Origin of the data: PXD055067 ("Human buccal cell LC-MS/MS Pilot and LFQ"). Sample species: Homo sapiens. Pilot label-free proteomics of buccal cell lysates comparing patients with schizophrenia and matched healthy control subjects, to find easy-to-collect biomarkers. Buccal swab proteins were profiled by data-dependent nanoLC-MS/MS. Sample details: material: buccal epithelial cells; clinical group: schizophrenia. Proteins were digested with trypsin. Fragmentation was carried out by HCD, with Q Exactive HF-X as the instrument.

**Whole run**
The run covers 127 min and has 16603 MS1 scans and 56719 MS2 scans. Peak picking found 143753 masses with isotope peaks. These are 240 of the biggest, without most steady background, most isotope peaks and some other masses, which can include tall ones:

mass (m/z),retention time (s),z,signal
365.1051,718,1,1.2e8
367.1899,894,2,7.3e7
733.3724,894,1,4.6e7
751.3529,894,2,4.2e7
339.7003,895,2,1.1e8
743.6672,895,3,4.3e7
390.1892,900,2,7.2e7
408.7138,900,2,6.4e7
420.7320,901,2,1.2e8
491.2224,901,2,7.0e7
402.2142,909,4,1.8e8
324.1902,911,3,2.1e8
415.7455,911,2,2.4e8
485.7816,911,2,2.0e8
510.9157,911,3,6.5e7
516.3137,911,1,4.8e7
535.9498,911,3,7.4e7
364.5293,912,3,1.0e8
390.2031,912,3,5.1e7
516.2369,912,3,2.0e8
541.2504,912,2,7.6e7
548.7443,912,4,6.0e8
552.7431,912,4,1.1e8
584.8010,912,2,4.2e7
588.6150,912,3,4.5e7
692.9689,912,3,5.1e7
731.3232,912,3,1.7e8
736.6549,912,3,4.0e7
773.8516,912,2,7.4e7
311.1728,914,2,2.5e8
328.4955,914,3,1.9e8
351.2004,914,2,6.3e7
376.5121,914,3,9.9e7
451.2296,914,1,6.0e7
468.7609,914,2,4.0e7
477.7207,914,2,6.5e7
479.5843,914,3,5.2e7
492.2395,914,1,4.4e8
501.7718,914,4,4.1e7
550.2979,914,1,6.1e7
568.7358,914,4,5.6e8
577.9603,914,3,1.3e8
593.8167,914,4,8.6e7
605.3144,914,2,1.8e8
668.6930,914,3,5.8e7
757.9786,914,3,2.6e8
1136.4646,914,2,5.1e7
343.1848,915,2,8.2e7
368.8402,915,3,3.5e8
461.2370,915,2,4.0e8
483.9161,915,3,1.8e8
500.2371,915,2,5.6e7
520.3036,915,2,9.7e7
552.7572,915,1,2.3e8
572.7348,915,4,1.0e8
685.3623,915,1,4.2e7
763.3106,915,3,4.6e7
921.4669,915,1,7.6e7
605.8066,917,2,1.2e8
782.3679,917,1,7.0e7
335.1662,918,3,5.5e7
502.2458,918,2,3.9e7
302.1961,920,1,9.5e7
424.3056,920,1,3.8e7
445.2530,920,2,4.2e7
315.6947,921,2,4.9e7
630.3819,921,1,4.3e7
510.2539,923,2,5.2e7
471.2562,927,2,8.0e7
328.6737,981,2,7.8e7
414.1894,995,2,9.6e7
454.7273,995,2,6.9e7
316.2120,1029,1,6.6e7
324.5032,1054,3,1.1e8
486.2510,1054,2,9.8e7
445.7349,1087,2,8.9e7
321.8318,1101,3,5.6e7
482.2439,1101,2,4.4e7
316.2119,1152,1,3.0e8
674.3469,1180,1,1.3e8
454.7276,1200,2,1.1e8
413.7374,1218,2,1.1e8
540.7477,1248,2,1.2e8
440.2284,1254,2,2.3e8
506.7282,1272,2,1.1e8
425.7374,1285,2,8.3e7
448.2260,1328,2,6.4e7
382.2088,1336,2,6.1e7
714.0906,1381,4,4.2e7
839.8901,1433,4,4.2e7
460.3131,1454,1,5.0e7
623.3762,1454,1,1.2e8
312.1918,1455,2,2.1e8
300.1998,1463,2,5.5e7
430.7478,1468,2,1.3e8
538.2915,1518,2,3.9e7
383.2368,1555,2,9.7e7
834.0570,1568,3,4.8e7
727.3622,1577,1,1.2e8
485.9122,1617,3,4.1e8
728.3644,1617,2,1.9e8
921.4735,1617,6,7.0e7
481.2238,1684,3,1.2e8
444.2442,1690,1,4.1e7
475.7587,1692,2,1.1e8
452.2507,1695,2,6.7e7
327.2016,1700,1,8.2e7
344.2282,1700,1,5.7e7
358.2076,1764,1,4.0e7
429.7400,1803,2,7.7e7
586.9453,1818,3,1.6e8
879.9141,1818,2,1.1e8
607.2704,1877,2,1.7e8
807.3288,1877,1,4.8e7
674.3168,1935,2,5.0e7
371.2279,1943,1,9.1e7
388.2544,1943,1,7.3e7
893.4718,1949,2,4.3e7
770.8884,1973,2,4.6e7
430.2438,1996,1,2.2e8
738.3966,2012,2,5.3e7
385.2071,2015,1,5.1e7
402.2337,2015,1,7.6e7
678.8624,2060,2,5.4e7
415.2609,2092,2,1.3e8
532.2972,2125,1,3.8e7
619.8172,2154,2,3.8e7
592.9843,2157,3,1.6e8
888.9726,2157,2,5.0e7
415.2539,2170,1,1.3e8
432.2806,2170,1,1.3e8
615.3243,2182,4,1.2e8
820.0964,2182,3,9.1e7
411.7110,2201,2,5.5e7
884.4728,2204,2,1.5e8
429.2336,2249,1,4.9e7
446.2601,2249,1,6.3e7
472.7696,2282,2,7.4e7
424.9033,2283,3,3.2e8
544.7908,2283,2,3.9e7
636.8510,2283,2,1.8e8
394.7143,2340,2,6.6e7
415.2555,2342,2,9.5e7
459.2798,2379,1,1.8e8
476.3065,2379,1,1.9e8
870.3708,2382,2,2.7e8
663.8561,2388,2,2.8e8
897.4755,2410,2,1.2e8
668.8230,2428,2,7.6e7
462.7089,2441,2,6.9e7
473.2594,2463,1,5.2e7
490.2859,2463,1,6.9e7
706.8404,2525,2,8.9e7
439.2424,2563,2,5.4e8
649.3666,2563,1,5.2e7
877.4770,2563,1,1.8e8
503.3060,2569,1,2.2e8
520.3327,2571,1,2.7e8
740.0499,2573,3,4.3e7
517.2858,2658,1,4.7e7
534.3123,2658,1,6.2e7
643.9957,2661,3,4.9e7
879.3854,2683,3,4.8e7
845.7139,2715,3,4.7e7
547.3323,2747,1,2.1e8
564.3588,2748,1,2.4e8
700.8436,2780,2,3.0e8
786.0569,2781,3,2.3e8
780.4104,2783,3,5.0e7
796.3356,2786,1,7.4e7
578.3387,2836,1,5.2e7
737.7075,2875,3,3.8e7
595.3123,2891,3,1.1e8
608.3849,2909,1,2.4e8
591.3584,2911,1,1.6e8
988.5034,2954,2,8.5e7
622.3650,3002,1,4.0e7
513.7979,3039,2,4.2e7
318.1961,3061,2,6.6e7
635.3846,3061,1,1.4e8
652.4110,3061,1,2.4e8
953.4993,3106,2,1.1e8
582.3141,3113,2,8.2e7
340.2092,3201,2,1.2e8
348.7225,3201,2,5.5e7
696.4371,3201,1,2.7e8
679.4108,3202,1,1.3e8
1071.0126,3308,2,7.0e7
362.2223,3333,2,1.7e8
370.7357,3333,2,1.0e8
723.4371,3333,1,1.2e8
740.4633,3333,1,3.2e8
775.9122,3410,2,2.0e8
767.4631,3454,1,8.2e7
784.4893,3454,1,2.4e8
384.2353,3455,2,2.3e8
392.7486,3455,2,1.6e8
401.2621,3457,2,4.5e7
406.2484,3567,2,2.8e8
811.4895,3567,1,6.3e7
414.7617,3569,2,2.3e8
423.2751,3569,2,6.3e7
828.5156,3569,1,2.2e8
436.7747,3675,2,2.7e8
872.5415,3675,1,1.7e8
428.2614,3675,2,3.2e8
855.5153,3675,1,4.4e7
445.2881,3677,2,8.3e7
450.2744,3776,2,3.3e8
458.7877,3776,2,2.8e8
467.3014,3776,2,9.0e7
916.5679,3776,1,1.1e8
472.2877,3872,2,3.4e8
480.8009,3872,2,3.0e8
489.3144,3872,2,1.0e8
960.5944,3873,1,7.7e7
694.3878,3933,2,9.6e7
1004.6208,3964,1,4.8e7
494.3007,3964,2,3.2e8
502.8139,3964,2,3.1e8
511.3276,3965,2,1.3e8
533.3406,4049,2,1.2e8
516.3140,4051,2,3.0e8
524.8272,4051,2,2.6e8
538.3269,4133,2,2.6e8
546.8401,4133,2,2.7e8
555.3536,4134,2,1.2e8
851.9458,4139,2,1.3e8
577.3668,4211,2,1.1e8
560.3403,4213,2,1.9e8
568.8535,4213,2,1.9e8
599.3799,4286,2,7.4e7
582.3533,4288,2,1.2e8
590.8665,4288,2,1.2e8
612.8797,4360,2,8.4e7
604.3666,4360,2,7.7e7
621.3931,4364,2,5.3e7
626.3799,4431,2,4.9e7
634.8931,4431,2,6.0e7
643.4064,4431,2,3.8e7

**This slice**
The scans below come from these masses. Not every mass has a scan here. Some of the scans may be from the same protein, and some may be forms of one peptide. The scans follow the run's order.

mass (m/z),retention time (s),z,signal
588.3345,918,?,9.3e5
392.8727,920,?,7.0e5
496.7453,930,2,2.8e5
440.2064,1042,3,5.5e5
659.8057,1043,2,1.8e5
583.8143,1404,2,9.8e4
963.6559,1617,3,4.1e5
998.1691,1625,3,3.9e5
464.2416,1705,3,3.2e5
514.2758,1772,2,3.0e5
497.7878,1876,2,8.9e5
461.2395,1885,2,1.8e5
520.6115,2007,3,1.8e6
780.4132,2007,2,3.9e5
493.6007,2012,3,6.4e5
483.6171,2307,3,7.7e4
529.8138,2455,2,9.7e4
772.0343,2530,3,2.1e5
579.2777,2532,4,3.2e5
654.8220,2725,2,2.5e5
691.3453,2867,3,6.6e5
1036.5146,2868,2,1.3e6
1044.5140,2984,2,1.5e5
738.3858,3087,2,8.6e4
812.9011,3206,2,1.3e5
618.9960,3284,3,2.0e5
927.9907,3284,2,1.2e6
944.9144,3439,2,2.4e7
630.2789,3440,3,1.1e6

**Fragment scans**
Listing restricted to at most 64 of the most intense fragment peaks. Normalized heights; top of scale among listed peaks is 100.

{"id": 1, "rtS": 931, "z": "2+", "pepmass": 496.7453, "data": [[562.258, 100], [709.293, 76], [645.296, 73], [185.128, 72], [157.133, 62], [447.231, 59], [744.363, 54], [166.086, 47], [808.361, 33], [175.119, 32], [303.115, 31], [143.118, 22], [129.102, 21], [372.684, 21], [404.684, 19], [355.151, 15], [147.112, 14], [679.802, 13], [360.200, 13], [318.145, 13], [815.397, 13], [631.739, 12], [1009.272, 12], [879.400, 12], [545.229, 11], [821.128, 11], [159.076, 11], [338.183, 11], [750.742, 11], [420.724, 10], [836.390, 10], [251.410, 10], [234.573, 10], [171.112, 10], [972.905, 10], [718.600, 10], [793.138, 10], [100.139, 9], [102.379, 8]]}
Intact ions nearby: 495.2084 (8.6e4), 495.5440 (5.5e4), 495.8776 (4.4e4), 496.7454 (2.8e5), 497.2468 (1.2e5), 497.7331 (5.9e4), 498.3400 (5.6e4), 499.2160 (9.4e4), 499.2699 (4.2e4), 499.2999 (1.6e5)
Peptide candidates:
* LAVM[+15.9949]DSQGR (prob. 99%)
Interpreted peaks: int. AV-CO 143.118, a2 157.133, int. AV 171.112, y1 175.119, b2 185.128, y6^2+ 355.151, y3 360.200, y7-CH4SO^2+ 372.684, y7^2+ 404.684, y4 447.231, y5-NH3 545.229, y5 562.258, y6-CH4SO 645.296, y6 709.293, y7-CH4SO 744.363, y7 808.361, y8-CH4SO 815.397, y8 879.400

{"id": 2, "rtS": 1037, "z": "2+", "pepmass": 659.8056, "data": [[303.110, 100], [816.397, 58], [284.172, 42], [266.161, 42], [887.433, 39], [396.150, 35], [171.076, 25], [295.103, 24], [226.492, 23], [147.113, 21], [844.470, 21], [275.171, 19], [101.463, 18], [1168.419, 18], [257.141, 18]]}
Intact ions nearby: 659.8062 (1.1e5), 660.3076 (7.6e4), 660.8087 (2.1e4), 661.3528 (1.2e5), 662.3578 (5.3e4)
Peptide candidates:
* ESNTAGNDVFHK (prob. 90%)
Interpreted peaks: y1 147.113, y2-H2O 266.161, y2 284.172, y7 816.397, y8 887.433

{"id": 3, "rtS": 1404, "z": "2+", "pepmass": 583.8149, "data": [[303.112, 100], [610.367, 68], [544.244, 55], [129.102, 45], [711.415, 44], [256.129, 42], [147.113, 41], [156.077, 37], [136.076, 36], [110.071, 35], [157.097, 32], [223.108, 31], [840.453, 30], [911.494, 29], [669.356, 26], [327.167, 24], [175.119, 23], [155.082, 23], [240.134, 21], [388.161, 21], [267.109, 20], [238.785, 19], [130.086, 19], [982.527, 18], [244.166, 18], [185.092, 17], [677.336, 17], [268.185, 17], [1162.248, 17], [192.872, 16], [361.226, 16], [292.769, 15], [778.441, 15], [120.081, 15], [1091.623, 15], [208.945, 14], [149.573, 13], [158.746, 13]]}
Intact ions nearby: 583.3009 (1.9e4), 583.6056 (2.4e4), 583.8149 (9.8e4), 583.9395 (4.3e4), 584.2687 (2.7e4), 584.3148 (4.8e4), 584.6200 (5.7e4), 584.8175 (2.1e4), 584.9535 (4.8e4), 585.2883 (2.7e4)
Peptide candidates:
* SPAAETPPLQR (prob. 99%)
Interpreted peaks: a2 157.097, y1 175.119, b2 185.092, int. PAA 240.134, b3 256.129, b4 327.167, y5 610.367, y6 711.415, y7 840.453, y8 911.494, y9 982.527

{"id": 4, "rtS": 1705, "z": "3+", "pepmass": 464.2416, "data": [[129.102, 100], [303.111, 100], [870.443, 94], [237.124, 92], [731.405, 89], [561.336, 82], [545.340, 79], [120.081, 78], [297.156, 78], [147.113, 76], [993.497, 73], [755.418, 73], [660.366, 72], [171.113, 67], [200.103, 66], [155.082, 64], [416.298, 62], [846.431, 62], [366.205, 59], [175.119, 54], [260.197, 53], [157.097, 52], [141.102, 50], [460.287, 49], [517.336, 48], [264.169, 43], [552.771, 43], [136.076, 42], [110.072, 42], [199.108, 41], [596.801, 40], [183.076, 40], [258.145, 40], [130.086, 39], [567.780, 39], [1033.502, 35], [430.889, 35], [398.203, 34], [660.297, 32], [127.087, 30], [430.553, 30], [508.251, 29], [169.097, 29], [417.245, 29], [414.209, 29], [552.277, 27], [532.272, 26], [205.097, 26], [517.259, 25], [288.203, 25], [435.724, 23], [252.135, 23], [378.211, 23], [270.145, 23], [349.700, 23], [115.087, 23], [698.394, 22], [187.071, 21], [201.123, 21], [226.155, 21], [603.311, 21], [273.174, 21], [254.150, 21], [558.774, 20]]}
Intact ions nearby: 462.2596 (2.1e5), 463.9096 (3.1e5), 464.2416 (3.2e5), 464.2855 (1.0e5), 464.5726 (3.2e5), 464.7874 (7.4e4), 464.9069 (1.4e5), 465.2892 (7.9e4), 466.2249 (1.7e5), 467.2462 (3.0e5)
Peptide candidates:
* TPAQMYPGPTVTK (prob. 90%)
Interpreted peaks: y1-H2O 129.102, y1-NH3 130.086, immonium Y 136.076, y1 147.113, a2 171.113, b2 199.108, b3-H2O 252.135, b3 270.145, int. PAQ 297.156, b4 398.203, y12^3+ 430.553, y12^3+ isotope 430.889, y10-H2O^2+ 552.277, y10-NH3^2+ 552.771, y11^2+ 596.801

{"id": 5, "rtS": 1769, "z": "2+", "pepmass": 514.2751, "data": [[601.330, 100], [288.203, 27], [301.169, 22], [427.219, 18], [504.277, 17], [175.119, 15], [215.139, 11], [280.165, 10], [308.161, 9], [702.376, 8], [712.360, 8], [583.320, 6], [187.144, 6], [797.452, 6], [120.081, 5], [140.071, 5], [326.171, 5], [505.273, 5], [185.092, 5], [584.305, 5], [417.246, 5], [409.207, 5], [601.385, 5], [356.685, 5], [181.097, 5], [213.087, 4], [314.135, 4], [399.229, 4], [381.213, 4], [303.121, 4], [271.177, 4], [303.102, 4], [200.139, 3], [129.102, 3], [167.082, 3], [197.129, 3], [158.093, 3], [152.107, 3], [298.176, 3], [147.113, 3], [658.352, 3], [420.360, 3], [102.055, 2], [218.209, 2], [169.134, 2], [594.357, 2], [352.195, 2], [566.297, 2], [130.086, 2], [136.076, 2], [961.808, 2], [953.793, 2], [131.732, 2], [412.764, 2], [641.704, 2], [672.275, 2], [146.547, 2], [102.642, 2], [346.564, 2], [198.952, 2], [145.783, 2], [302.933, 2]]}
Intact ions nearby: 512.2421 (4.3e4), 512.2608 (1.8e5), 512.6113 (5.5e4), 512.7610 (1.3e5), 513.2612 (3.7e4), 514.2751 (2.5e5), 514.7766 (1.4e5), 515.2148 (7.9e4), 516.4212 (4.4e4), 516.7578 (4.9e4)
Peptide candidates:
* EPSIPSEIR (prob. 50%)
* EPSISPEIR (prob. 25%)
The order of two neighbouring residues is in doubt.
Interpreted peaks (first sequence): a1 102.055, y1-NH3 158.093, int. PS-H2O 167.082, y1 175.119, int. PS 185.092, y2-NH3 271.177, int. PSI-H2O 280.165, y2 288.203, int. PSI 298.176, y5^2+ 301.169, b3 314.135, b4-H2O 409.207, y3 417.246, b4 427.219, y4 504.277, parent-H2O^2+ 505.273, y5-H2O 583.320, y5-NH3 584.305, y5 601.330

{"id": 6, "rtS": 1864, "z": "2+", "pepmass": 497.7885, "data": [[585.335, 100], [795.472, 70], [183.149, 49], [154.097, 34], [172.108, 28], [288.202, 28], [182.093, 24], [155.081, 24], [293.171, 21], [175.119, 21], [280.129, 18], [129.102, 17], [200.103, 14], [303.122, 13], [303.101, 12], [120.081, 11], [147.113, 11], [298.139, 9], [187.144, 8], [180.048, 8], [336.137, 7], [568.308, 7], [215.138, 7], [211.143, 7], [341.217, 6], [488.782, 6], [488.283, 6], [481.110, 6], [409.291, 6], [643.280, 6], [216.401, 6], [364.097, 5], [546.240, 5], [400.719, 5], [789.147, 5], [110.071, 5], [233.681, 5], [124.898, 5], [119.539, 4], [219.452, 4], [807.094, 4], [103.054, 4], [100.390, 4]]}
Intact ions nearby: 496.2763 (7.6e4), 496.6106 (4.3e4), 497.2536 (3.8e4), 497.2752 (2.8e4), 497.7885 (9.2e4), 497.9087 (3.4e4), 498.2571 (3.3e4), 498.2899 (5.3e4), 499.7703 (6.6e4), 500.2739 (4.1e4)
Peptide candidates:
* QAPIPAELR (prob. 99%)
Interpreted peaks: a2 172.108, y1 175.119, b2-H2O 182.093, int. PI-CO 183.149, b2 200.103, int. PI 211.143, b3-NH3 280.129, y2 288.202, y5^2+ 293.171, int. PAE 298.139, y4 488.283, parent-H2O^2+ 488.782, y5-NH3 568.308, y5 585.335, y7 795.472

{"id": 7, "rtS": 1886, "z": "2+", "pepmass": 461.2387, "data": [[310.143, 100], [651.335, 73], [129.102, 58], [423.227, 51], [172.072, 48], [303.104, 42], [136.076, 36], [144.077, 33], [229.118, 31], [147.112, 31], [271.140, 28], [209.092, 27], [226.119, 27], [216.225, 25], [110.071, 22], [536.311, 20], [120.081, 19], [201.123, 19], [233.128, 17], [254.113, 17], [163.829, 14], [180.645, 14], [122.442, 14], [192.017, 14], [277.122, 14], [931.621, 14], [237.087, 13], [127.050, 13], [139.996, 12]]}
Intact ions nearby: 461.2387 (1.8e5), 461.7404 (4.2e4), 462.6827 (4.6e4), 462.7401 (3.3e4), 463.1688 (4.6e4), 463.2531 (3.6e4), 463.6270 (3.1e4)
Peptide candidates:
* NGVDLLM[+31.9898]K (prob. 90%)
Interpreted peaks: y1-H2O 129.102, a2 144.077, y1 147.112, b2 172.072, int. DL-CO 201.123, int. DL 229.118, b3-NH3 254.113, b3 271.140, int. LM[+31.9898] 277.122, y2 310.143, y3 423.227, y4 536.311, y5 651.335

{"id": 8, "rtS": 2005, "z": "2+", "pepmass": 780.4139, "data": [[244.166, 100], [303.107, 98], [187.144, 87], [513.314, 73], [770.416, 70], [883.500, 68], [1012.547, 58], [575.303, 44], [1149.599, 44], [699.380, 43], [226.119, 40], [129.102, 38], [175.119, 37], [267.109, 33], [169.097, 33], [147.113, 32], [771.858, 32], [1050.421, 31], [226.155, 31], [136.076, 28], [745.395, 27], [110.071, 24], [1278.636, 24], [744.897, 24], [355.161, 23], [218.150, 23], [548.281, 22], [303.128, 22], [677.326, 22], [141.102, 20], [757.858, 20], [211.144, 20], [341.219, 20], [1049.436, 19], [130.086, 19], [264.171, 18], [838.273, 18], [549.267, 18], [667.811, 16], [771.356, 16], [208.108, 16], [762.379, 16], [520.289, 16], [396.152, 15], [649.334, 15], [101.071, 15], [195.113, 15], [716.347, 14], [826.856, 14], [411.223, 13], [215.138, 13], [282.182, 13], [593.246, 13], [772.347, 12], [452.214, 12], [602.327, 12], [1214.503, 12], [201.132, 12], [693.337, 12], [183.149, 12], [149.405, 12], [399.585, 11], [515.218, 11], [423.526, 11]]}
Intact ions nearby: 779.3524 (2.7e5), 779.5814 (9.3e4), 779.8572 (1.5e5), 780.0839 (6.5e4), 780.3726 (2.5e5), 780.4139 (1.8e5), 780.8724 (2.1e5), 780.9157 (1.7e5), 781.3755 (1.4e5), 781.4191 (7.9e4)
Peptide candidates:
* APLEHELAGEPQLR (prob. 99%)
Interpreted peaks: immonium Q 101.071, immonium H 110.071, a2 141.102, b2 169.097, y1 175.119, b3-H2O 264.171, b3 282.182, int. EPQ 355.161, int. EHE 396.152, b4 411.223, y4 513.314, a5 520.289, b5 548.281, y10^2+ 575.303, a6 649.334, b6 677.326, y6 699.380, y13^2+ 744.897, y13^2+ isotope 745.395, y7 770.416, y8 883.500, y9 1012.547, y10 1149.599, y11 1278.636

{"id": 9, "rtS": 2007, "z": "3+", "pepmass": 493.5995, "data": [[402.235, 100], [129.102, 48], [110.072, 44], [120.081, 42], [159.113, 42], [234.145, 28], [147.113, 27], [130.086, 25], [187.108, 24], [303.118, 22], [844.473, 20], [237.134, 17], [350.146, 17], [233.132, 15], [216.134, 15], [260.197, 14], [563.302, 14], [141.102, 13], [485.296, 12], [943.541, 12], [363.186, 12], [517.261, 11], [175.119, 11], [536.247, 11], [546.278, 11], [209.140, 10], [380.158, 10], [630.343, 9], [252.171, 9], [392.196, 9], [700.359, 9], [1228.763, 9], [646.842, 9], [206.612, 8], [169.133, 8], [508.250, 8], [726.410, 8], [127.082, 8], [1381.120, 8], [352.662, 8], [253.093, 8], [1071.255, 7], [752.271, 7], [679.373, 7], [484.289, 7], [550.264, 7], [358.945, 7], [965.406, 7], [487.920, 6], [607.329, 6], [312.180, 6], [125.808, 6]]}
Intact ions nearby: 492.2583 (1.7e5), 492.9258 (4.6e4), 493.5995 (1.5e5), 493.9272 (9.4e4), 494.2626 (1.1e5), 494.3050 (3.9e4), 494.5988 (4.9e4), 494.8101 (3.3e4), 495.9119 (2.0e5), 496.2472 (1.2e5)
Peptide candidates:
* VSPDHVTLLDPASK (prob. 99%)
Interpreted peaks: immonium H 110.072, y1-H2O 129.102, y1-NH3 130.086, y1 147.113, a2 159.113, b2 187.108, int. HV-CO 209.140, y2-H2O 216.134, y2 234.145, int. HV 237.134, int. DH 253.093, int. PDH 350.146, y4 402.235, parent-NH3^3+ 487.920, a5 508.250, y5 517.261, b5 536.247, int. PDHVT 550.264, y6 630.343, y12^2+ 646.842, y7-NH3 726.410, y8 844.473, y9 943.541

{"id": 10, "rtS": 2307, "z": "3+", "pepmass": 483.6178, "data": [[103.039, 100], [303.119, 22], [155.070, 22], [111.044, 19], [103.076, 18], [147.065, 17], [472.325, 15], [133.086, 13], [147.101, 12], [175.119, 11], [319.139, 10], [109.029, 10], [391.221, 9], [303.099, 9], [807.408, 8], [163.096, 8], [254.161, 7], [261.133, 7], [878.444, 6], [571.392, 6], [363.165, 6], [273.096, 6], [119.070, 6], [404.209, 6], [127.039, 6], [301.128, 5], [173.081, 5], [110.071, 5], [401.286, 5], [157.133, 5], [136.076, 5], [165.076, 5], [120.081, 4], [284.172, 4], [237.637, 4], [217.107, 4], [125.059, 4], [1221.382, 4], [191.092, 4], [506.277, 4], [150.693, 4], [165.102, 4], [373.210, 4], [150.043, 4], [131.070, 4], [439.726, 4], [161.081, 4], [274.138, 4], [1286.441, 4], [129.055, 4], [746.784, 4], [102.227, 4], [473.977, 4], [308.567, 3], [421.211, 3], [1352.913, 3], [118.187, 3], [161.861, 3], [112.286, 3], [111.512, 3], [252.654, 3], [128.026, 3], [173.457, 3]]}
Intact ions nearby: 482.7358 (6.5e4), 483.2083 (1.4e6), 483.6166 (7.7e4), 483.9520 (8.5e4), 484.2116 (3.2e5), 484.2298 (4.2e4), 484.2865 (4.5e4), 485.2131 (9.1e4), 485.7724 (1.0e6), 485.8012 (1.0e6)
Peptide candidates:
* RPHLTSDAVALLR (prob. 99%)
Interpreted peaks: immonium H 110.071, b2-NH3^2+ 119.070, y1 175.119, b4^2+ 252.654, b2 254.161, b3-H2O 373.210, b3 391.221, y3 401.286, b7^2+ 404.209, b8^2+ 439.726, y4 472.325, y5 571.392, b7 807.408, b8 878.444

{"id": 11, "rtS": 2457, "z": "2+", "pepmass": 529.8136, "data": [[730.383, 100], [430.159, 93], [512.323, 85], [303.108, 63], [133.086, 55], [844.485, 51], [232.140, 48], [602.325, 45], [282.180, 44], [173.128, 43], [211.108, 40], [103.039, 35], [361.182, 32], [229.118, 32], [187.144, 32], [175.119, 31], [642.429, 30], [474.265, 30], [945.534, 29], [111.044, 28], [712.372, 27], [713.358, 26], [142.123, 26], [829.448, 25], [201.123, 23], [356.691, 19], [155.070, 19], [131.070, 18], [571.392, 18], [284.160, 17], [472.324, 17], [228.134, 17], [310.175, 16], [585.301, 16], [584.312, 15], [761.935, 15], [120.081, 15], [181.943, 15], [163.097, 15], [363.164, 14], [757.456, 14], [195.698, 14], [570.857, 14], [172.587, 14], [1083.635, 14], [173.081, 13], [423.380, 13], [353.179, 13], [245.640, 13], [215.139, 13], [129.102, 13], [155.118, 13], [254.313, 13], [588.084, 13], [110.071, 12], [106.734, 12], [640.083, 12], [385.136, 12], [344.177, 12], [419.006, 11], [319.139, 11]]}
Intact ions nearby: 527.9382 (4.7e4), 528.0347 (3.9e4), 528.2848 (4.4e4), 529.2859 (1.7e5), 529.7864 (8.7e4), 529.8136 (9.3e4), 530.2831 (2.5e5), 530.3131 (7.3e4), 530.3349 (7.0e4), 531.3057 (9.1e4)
Relative to scan 10, the neutral mass is about 390.22 Da lighter. Shared peaks include scan 10's y1, y4 and y5.
Peptide candidates:
* LTSDAVALLR (prob. 99%)
Interpreted peaks: y1 175.119, a2 187.144, b2 215.139, b3-H2O 284.160, y4 472.324, y5 571.392, y6 642.429, y7 757.456, y8 844.485, y9 945.534

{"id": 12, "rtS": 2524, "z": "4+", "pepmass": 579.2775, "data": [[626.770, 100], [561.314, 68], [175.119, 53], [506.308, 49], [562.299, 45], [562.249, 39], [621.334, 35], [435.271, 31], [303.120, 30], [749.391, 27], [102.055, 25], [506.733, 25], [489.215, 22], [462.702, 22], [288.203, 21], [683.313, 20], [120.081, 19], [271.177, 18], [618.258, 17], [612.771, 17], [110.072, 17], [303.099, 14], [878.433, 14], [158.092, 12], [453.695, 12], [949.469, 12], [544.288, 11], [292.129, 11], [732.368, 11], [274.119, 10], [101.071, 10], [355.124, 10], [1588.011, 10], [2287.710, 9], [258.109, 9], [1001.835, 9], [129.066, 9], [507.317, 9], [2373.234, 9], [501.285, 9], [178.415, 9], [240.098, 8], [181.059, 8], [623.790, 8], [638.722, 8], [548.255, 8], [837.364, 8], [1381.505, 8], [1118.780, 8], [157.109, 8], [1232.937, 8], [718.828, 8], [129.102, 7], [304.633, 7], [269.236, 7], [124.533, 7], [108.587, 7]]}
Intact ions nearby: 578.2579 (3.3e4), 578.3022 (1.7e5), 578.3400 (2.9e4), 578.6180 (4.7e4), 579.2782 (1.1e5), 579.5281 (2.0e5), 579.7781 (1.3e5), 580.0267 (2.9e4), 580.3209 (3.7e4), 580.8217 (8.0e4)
Peptide candidates:
* ATGHGEHFSAQELAEQDAFLR (prob. 99%)
Interpreted peaks: immonium Q 101.071, immonium E 102.055, immonium H 110.072, immonium F 120.081, y1-H2O 157.109, y1-NH3 158.092, y1 175.119, int. QE-H2O 240.098, int. QE 258.109, y2-NH3 271.177, y2 288.203, y3 435.271, b9-H2O^2+ 453.695, b9^2+ 462.702, b10-H2O^2+ 489.215, y4 506.308, b11^2+ 562.249, b12-NH3^2+ 618.258, y5 621.334, b12^2+ 626.770, b13^2+ 683.313, b14^2+ 718.828, y6-NH3 732.368, y6 749.391, b8 837.364, y7 878.433, y8 949.469

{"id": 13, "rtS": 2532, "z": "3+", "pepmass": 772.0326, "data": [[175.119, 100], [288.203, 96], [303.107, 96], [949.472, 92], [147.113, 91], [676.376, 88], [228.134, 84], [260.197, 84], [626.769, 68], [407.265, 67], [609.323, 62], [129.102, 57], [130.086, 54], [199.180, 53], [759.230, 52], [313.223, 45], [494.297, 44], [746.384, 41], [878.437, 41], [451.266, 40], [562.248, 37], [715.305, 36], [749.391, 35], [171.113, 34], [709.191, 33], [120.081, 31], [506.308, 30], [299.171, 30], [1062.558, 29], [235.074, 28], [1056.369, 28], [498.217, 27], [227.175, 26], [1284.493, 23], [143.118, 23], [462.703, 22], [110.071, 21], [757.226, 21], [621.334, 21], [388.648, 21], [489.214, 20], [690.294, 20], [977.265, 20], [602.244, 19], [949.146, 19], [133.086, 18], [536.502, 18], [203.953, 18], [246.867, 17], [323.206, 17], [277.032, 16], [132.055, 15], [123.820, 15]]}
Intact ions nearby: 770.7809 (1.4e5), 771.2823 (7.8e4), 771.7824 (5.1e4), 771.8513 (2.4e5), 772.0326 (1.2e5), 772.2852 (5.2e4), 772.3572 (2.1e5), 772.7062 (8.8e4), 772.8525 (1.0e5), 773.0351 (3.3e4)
Same neutral mass as scan 12, at another charge and at about the same time. Shared peaks include that scan's b12^2+, y1, y2, y4, y5, y6, y7 and y8.
Peptide candidates:
* ATGHGEHFSAQELAEQDAFLR (prob. 99%)
Interpreted peaks: immonium H 110.071, immonium F 120.081, y1 175.119, y2 288.203, b9^2+ 462.703, b10-H2O^2+ 489.214, b10^2+ 498.217, y4 506.308, b11^2+ 562.248, y5 621.334, b12^2+ 626.769, b7 690.294, y6 749.391, y7 878.437, y8 949.472, y9 1062.558

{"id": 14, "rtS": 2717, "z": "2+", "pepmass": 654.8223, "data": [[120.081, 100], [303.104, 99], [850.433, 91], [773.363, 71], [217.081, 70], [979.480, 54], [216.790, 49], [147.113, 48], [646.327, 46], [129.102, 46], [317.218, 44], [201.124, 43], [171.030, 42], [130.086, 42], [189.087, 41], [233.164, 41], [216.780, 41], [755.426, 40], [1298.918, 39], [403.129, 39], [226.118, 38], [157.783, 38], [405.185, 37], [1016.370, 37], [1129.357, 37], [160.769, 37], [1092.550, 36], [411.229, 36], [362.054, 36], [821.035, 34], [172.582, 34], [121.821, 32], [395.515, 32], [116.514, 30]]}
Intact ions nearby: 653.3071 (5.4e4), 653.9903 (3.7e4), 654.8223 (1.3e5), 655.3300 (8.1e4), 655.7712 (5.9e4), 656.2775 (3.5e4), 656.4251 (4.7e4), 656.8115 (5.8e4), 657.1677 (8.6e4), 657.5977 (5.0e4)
Peptide candidates:
* TDLEM[+31.9898]QIEGLK (prob. 85%)
Interpreted peaks: y1-H2O 129.102, y1-NH3 130.086, y1 147.113, a2 189.087, b2 217.081, y3 317.218, y7 850.433, y8 979.480, y9 1092.550

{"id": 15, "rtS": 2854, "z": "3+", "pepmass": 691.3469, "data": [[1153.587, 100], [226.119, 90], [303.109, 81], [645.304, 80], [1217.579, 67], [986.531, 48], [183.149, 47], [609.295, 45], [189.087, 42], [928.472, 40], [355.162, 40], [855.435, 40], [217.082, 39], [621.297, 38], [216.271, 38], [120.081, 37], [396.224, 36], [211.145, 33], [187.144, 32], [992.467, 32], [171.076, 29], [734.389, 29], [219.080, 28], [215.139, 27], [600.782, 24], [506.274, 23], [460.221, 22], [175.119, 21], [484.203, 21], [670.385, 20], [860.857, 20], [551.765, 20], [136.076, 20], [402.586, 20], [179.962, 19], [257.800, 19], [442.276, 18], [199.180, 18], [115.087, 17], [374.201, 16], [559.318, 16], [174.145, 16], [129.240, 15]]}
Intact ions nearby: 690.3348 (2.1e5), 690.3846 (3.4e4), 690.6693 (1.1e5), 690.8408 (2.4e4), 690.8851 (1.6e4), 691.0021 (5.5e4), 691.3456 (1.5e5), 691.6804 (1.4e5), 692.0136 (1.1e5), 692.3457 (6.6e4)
Peptide candidates:
* AM[+15.9949]AGLGQPLPQEELDAM[+15.9949]IR (prob. 99%)
Interpreted peaks: y1 175.119, b2 219.080, b3-CH4SO 226.119, int. PQE 355.162, b5-CH4SO 396.224, y4-CH4SO 442.276, b5 460.221, int. PQEE 484.203, y4 506.274, y9-H2O^2+ 551.765, y10-NH3^2+ 600.782, y10^2+ 609.295, y5 621.297, b7 645.304, y6-CH4SO 670.385, y6 734.389, b9 855.435, y8-CH4SO 928.472, y8 992.467, y10-CH4SO 1153.587, y10 1217.579

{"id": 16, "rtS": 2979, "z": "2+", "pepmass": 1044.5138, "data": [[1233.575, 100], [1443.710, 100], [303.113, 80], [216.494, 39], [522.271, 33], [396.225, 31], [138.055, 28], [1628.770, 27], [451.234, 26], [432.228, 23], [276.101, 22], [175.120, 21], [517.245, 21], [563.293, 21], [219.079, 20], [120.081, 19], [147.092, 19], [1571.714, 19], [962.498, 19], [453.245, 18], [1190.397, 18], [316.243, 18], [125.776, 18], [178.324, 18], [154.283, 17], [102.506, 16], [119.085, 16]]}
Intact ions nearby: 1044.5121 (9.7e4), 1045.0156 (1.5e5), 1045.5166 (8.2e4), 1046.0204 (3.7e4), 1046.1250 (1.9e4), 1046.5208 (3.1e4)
Peptide candidates:
* AM[+15.9949]AGLGQPLPQEELDAM[+31.9898]IR (prob. 35%)
Interpreted peaks: y1 175.120, b2 219.079, int. M[+15.9949]AG 276.101, b5-CH4SO 396.225, y3 451.234, b6-CH4SO 453.245, b6 517.245, y4 522.271, y10 1233.575, y12 1443.710, y14 1628.770

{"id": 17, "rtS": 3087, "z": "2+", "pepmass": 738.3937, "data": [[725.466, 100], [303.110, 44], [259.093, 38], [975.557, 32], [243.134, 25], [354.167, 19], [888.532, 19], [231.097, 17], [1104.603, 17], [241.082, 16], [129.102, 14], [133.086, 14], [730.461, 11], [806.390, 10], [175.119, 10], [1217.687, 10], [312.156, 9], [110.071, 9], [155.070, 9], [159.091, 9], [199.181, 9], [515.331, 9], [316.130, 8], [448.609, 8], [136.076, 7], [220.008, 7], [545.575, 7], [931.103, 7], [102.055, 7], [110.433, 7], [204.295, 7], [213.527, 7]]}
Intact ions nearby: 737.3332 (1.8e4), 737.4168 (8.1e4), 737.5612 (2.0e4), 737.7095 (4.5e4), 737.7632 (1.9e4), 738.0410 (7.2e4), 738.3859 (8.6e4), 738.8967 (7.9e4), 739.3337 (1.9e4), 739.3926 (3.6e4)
Peptide candidates:
* EELESYPLGAIVR (prob. 99%)
Interpreted peaks: a1 102.055, immonium Y 136.076, y1 175.119, a2 231.097, b2-H2O 241.082, int. EL 243.134, b2 259.093, b3-H2O 354.167, y5 515.331, y7 725.466, y8 888.532, y9 975.557, y10 1104.603, y11 1217.687

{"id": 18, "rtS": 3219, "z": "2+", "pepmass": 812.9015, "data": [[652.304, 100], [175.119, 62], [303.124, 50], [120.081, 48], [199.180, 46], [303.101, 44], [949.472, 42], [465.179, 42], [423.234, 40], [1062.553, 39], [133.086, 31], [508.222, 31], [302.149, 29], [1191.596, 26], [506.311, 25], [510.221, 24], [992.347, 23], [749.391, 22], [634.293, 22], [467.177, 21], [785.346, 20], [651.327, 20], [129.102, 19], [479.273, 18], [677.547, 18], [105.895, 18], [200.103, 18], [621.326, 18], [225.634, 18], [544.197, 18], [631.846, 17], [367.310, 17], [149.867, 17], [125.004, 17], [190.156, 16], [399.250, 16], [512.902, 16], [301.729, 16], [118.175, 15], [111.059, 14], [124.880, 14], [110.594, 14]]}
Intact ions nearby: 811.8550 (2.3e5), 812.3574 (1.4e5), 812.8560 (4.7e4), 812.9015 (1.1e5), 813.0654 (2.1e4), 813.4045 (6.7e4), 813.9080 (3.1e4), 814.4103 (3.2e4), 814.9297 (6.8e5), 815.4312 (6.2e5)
Relative to scan 13, the neutral mass is about 689.29 Da lighter. Recurring here: that scan's y1, y4, y5, y6, y8 and y9.
Peptide candidates:
* FSAQELAEQDAFLR (prob. 99%)
Interpreted peaks: immonium F 120.081, y1 175.119, y4 506.311, y5 621.326, y11-H2O^2+ 651.327, y6 749.391, y8 949.472, y9 1062.553, y10 1191.596

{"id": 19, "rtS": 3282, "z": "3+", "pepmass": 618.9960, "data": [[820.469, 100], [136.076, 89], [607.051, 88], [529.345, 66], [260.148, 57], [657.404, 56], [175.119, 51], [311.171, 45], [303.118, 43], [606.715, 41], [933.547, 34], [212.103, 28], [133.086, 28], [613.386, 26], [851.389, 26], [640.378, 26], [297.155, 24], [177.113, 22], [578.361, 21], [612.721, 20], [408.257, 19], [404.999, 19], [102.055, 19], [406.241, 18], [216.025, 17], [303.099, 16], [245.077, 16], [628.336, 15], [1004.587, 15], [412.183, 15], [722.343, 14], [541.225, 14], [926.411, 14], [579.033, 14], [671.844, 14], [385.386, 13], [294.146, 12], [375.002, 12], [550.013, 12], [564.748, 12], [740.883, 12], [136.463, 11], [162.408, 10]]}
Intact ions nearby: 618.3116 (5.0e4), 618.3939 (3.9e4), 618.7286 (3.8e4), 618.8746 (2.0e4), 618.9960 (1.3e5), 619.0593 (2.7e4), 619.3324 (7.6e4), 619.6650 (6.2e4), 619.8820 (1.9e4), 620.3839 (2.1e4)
Peptide candidates:
* NPVPAQDEALYQQLLR (prob. 99%)
Interpreted peaks: immonium E 102.055, immonium Y 136.076, y1 175.119, b2 212.103, int. DE 245.077, b3-NH3 294.146, int. PAQ 297.155, b3 311.171, int. PAQD 412.183, y4 529.345, int. PAQDE 541.225, y5-NH3 640.378, y5 657.404, b7 722.343, y6 820.469, b8 851.389, y7 933.547, y8 1004.587

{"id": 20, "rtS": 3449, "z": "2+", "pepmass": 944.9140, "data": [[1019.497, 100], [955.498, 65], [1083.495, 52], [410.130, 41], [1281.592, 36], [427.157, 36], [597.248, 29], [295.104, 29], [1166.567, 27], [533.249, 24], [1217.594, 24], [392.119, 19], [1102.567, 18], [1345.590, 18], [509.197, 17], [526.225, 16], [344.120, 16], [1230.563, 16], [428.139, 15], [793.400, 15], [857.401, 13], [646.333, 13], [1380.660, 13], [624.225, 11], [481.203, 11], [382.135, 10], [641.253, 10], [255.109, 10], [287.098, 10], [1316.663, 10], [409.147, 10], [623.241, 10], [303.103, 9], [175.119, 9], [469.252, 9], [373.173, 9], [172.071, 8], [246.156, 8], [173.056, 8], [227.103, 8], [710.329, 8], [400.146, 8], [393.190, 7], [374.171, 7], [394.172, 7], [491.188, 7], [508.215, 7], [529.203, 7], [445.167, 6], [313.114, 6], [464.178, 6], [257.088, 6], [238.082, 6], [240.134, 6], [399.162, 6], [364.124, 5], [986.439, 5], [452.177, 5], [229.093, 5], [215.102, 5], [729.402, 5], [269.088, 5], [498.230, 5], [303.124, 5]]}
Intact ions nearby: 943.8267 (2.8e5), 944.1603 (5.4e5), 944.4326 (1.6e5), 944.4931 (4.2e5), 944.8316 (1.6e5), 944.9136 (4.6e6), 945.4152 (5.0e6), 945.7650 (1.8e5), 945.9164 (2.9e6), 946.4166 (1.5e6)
Peptide candidates:
* DGNGTVDFPEFLGM[+15.9949]M[+15.9949]AR (prob. 99%)
Interpreted peaks: b2 173.056, y1 175.119, int. GNG 229.093, y2 246.156, b3-H2O 269.088, b3 287.098, b4 344.120, int. GTVD 373.173, int. FPE 374.171, y3 393.190, b5-H2O 427.157, b5-NH3 428.139, b5 445.167, b6-H2O 526.225, y9-H2O^2+ 533.249, y5 597.248, b7-H2O 641.253, y6-CH4SO 646.333, y6 710.329, y7-CH4SO 793.400, y7 857.401, y8 986.439, y9-CH4SO 1019.497, y9 1083.495, y10-CH4SO 1166.567, y10 1230.563, y11-CH4SO 1281.592, y11 1345.590, y12-CH4SO 1380.660

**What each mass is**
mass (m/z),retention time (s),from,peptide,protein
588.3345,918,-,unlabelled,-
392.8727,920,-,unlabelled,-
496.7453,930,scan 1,LAVM[+15.9949]DSQGR,EPS8L1
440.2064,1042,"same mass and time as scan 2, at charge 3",ESNTAGNDVFHK,CLIC3
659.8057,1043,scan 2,ESNTAGNDVFHK,CLIC3
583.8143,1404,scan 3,SPAAETPPLQR,EPS8L1
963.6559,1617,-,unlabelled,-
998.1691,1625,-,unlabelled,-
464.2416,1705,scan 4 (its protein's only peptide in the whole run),TPAQMYPGPTVTK,IQCN (rests on one peptide)
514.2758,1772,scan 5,EPSIPSEIR (only a guess),-
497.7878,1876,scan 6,QAPIPAELR,CLIC3
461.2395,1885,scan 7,NGVDLLM[+31.9898]K,ARPC5L (or a close relative)
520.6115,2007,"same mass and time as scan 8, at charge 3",APLEHELAGEPQLR,CLIC3
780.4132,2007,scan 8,APLEHELAGEPQLR,CLIC3
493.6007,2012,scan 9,VSPDHVTLLDPASK,EPS8L1
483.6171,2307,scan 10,RPHLTSDAVALLR,EPS8L1
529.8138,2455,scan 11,LTSDAVALLR,EPS8L1
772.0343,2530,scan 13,ATGHGEHFSAQELAEQDAFLR,ENDOU
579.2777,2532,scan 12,ATGHGEHFSAQELAEQDAFLR,ENDOU
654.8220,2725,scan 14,TDLEM[+31.9898]QIEGLK,KRT19 (or a close relative)
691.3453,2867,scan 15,AM[+15.9949]AGLGQPLPQEELDAM[+15.9949]IR,"CALML5, a contaminant"
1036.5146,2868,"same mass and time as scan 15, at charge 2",AM[+15.9949]AGLGQPLPQEELDAM[+15.9949]IR,"CALML5, a contaminant"
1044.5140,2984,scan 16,AM[+15.9949]AGLGQPLPQEELDAM[+31.9898]IR (only a guess),"CALML5, a contaminant, if the peptide is right"
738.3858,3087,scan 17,EELESYPLGAIVR,EPS8L1
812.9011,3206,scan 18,FSAQELAEQDAFLR,ENDOU
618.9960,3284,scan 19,NPVPAQDEALYQQLLR,CLIC3
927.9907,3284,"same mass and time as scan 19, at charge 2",NPVPAQDEALYQQLLR,CLIC3
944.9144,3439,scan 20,DGNGTVDFPEFLGM[+15.9949]M[+15.9949]AR,CALML3
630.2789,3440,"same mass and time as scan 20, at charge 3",DGNGTVDFPEFLGM[+15.9949]M[+15.9949]AR,CALML3

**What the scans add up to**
- Scans 1, 3, 9, 10, 11 and 17: 6 peptides of Epidermal growth factor receptor kinase substrate 8-like protein 1 (EPS8L1, Q8TE68). These scans cover residues 62-70, 80-106, 182-192 and 371-383 of its 723 residues.
- Scans 2, 6, 8 and 19: 4 peptides of Chloride intracellular channel protein 3 (CLIC3, O95833). These scans cover residues 100-111, 118-133, 144-157 and 192-200 of its 236 residues.
- Scans 12, 13 and 18: 2 peptides of Uridylate-specific endoribonuclease (ENDOU, P21128). These scans cover residues 212-232 of its 410 residues.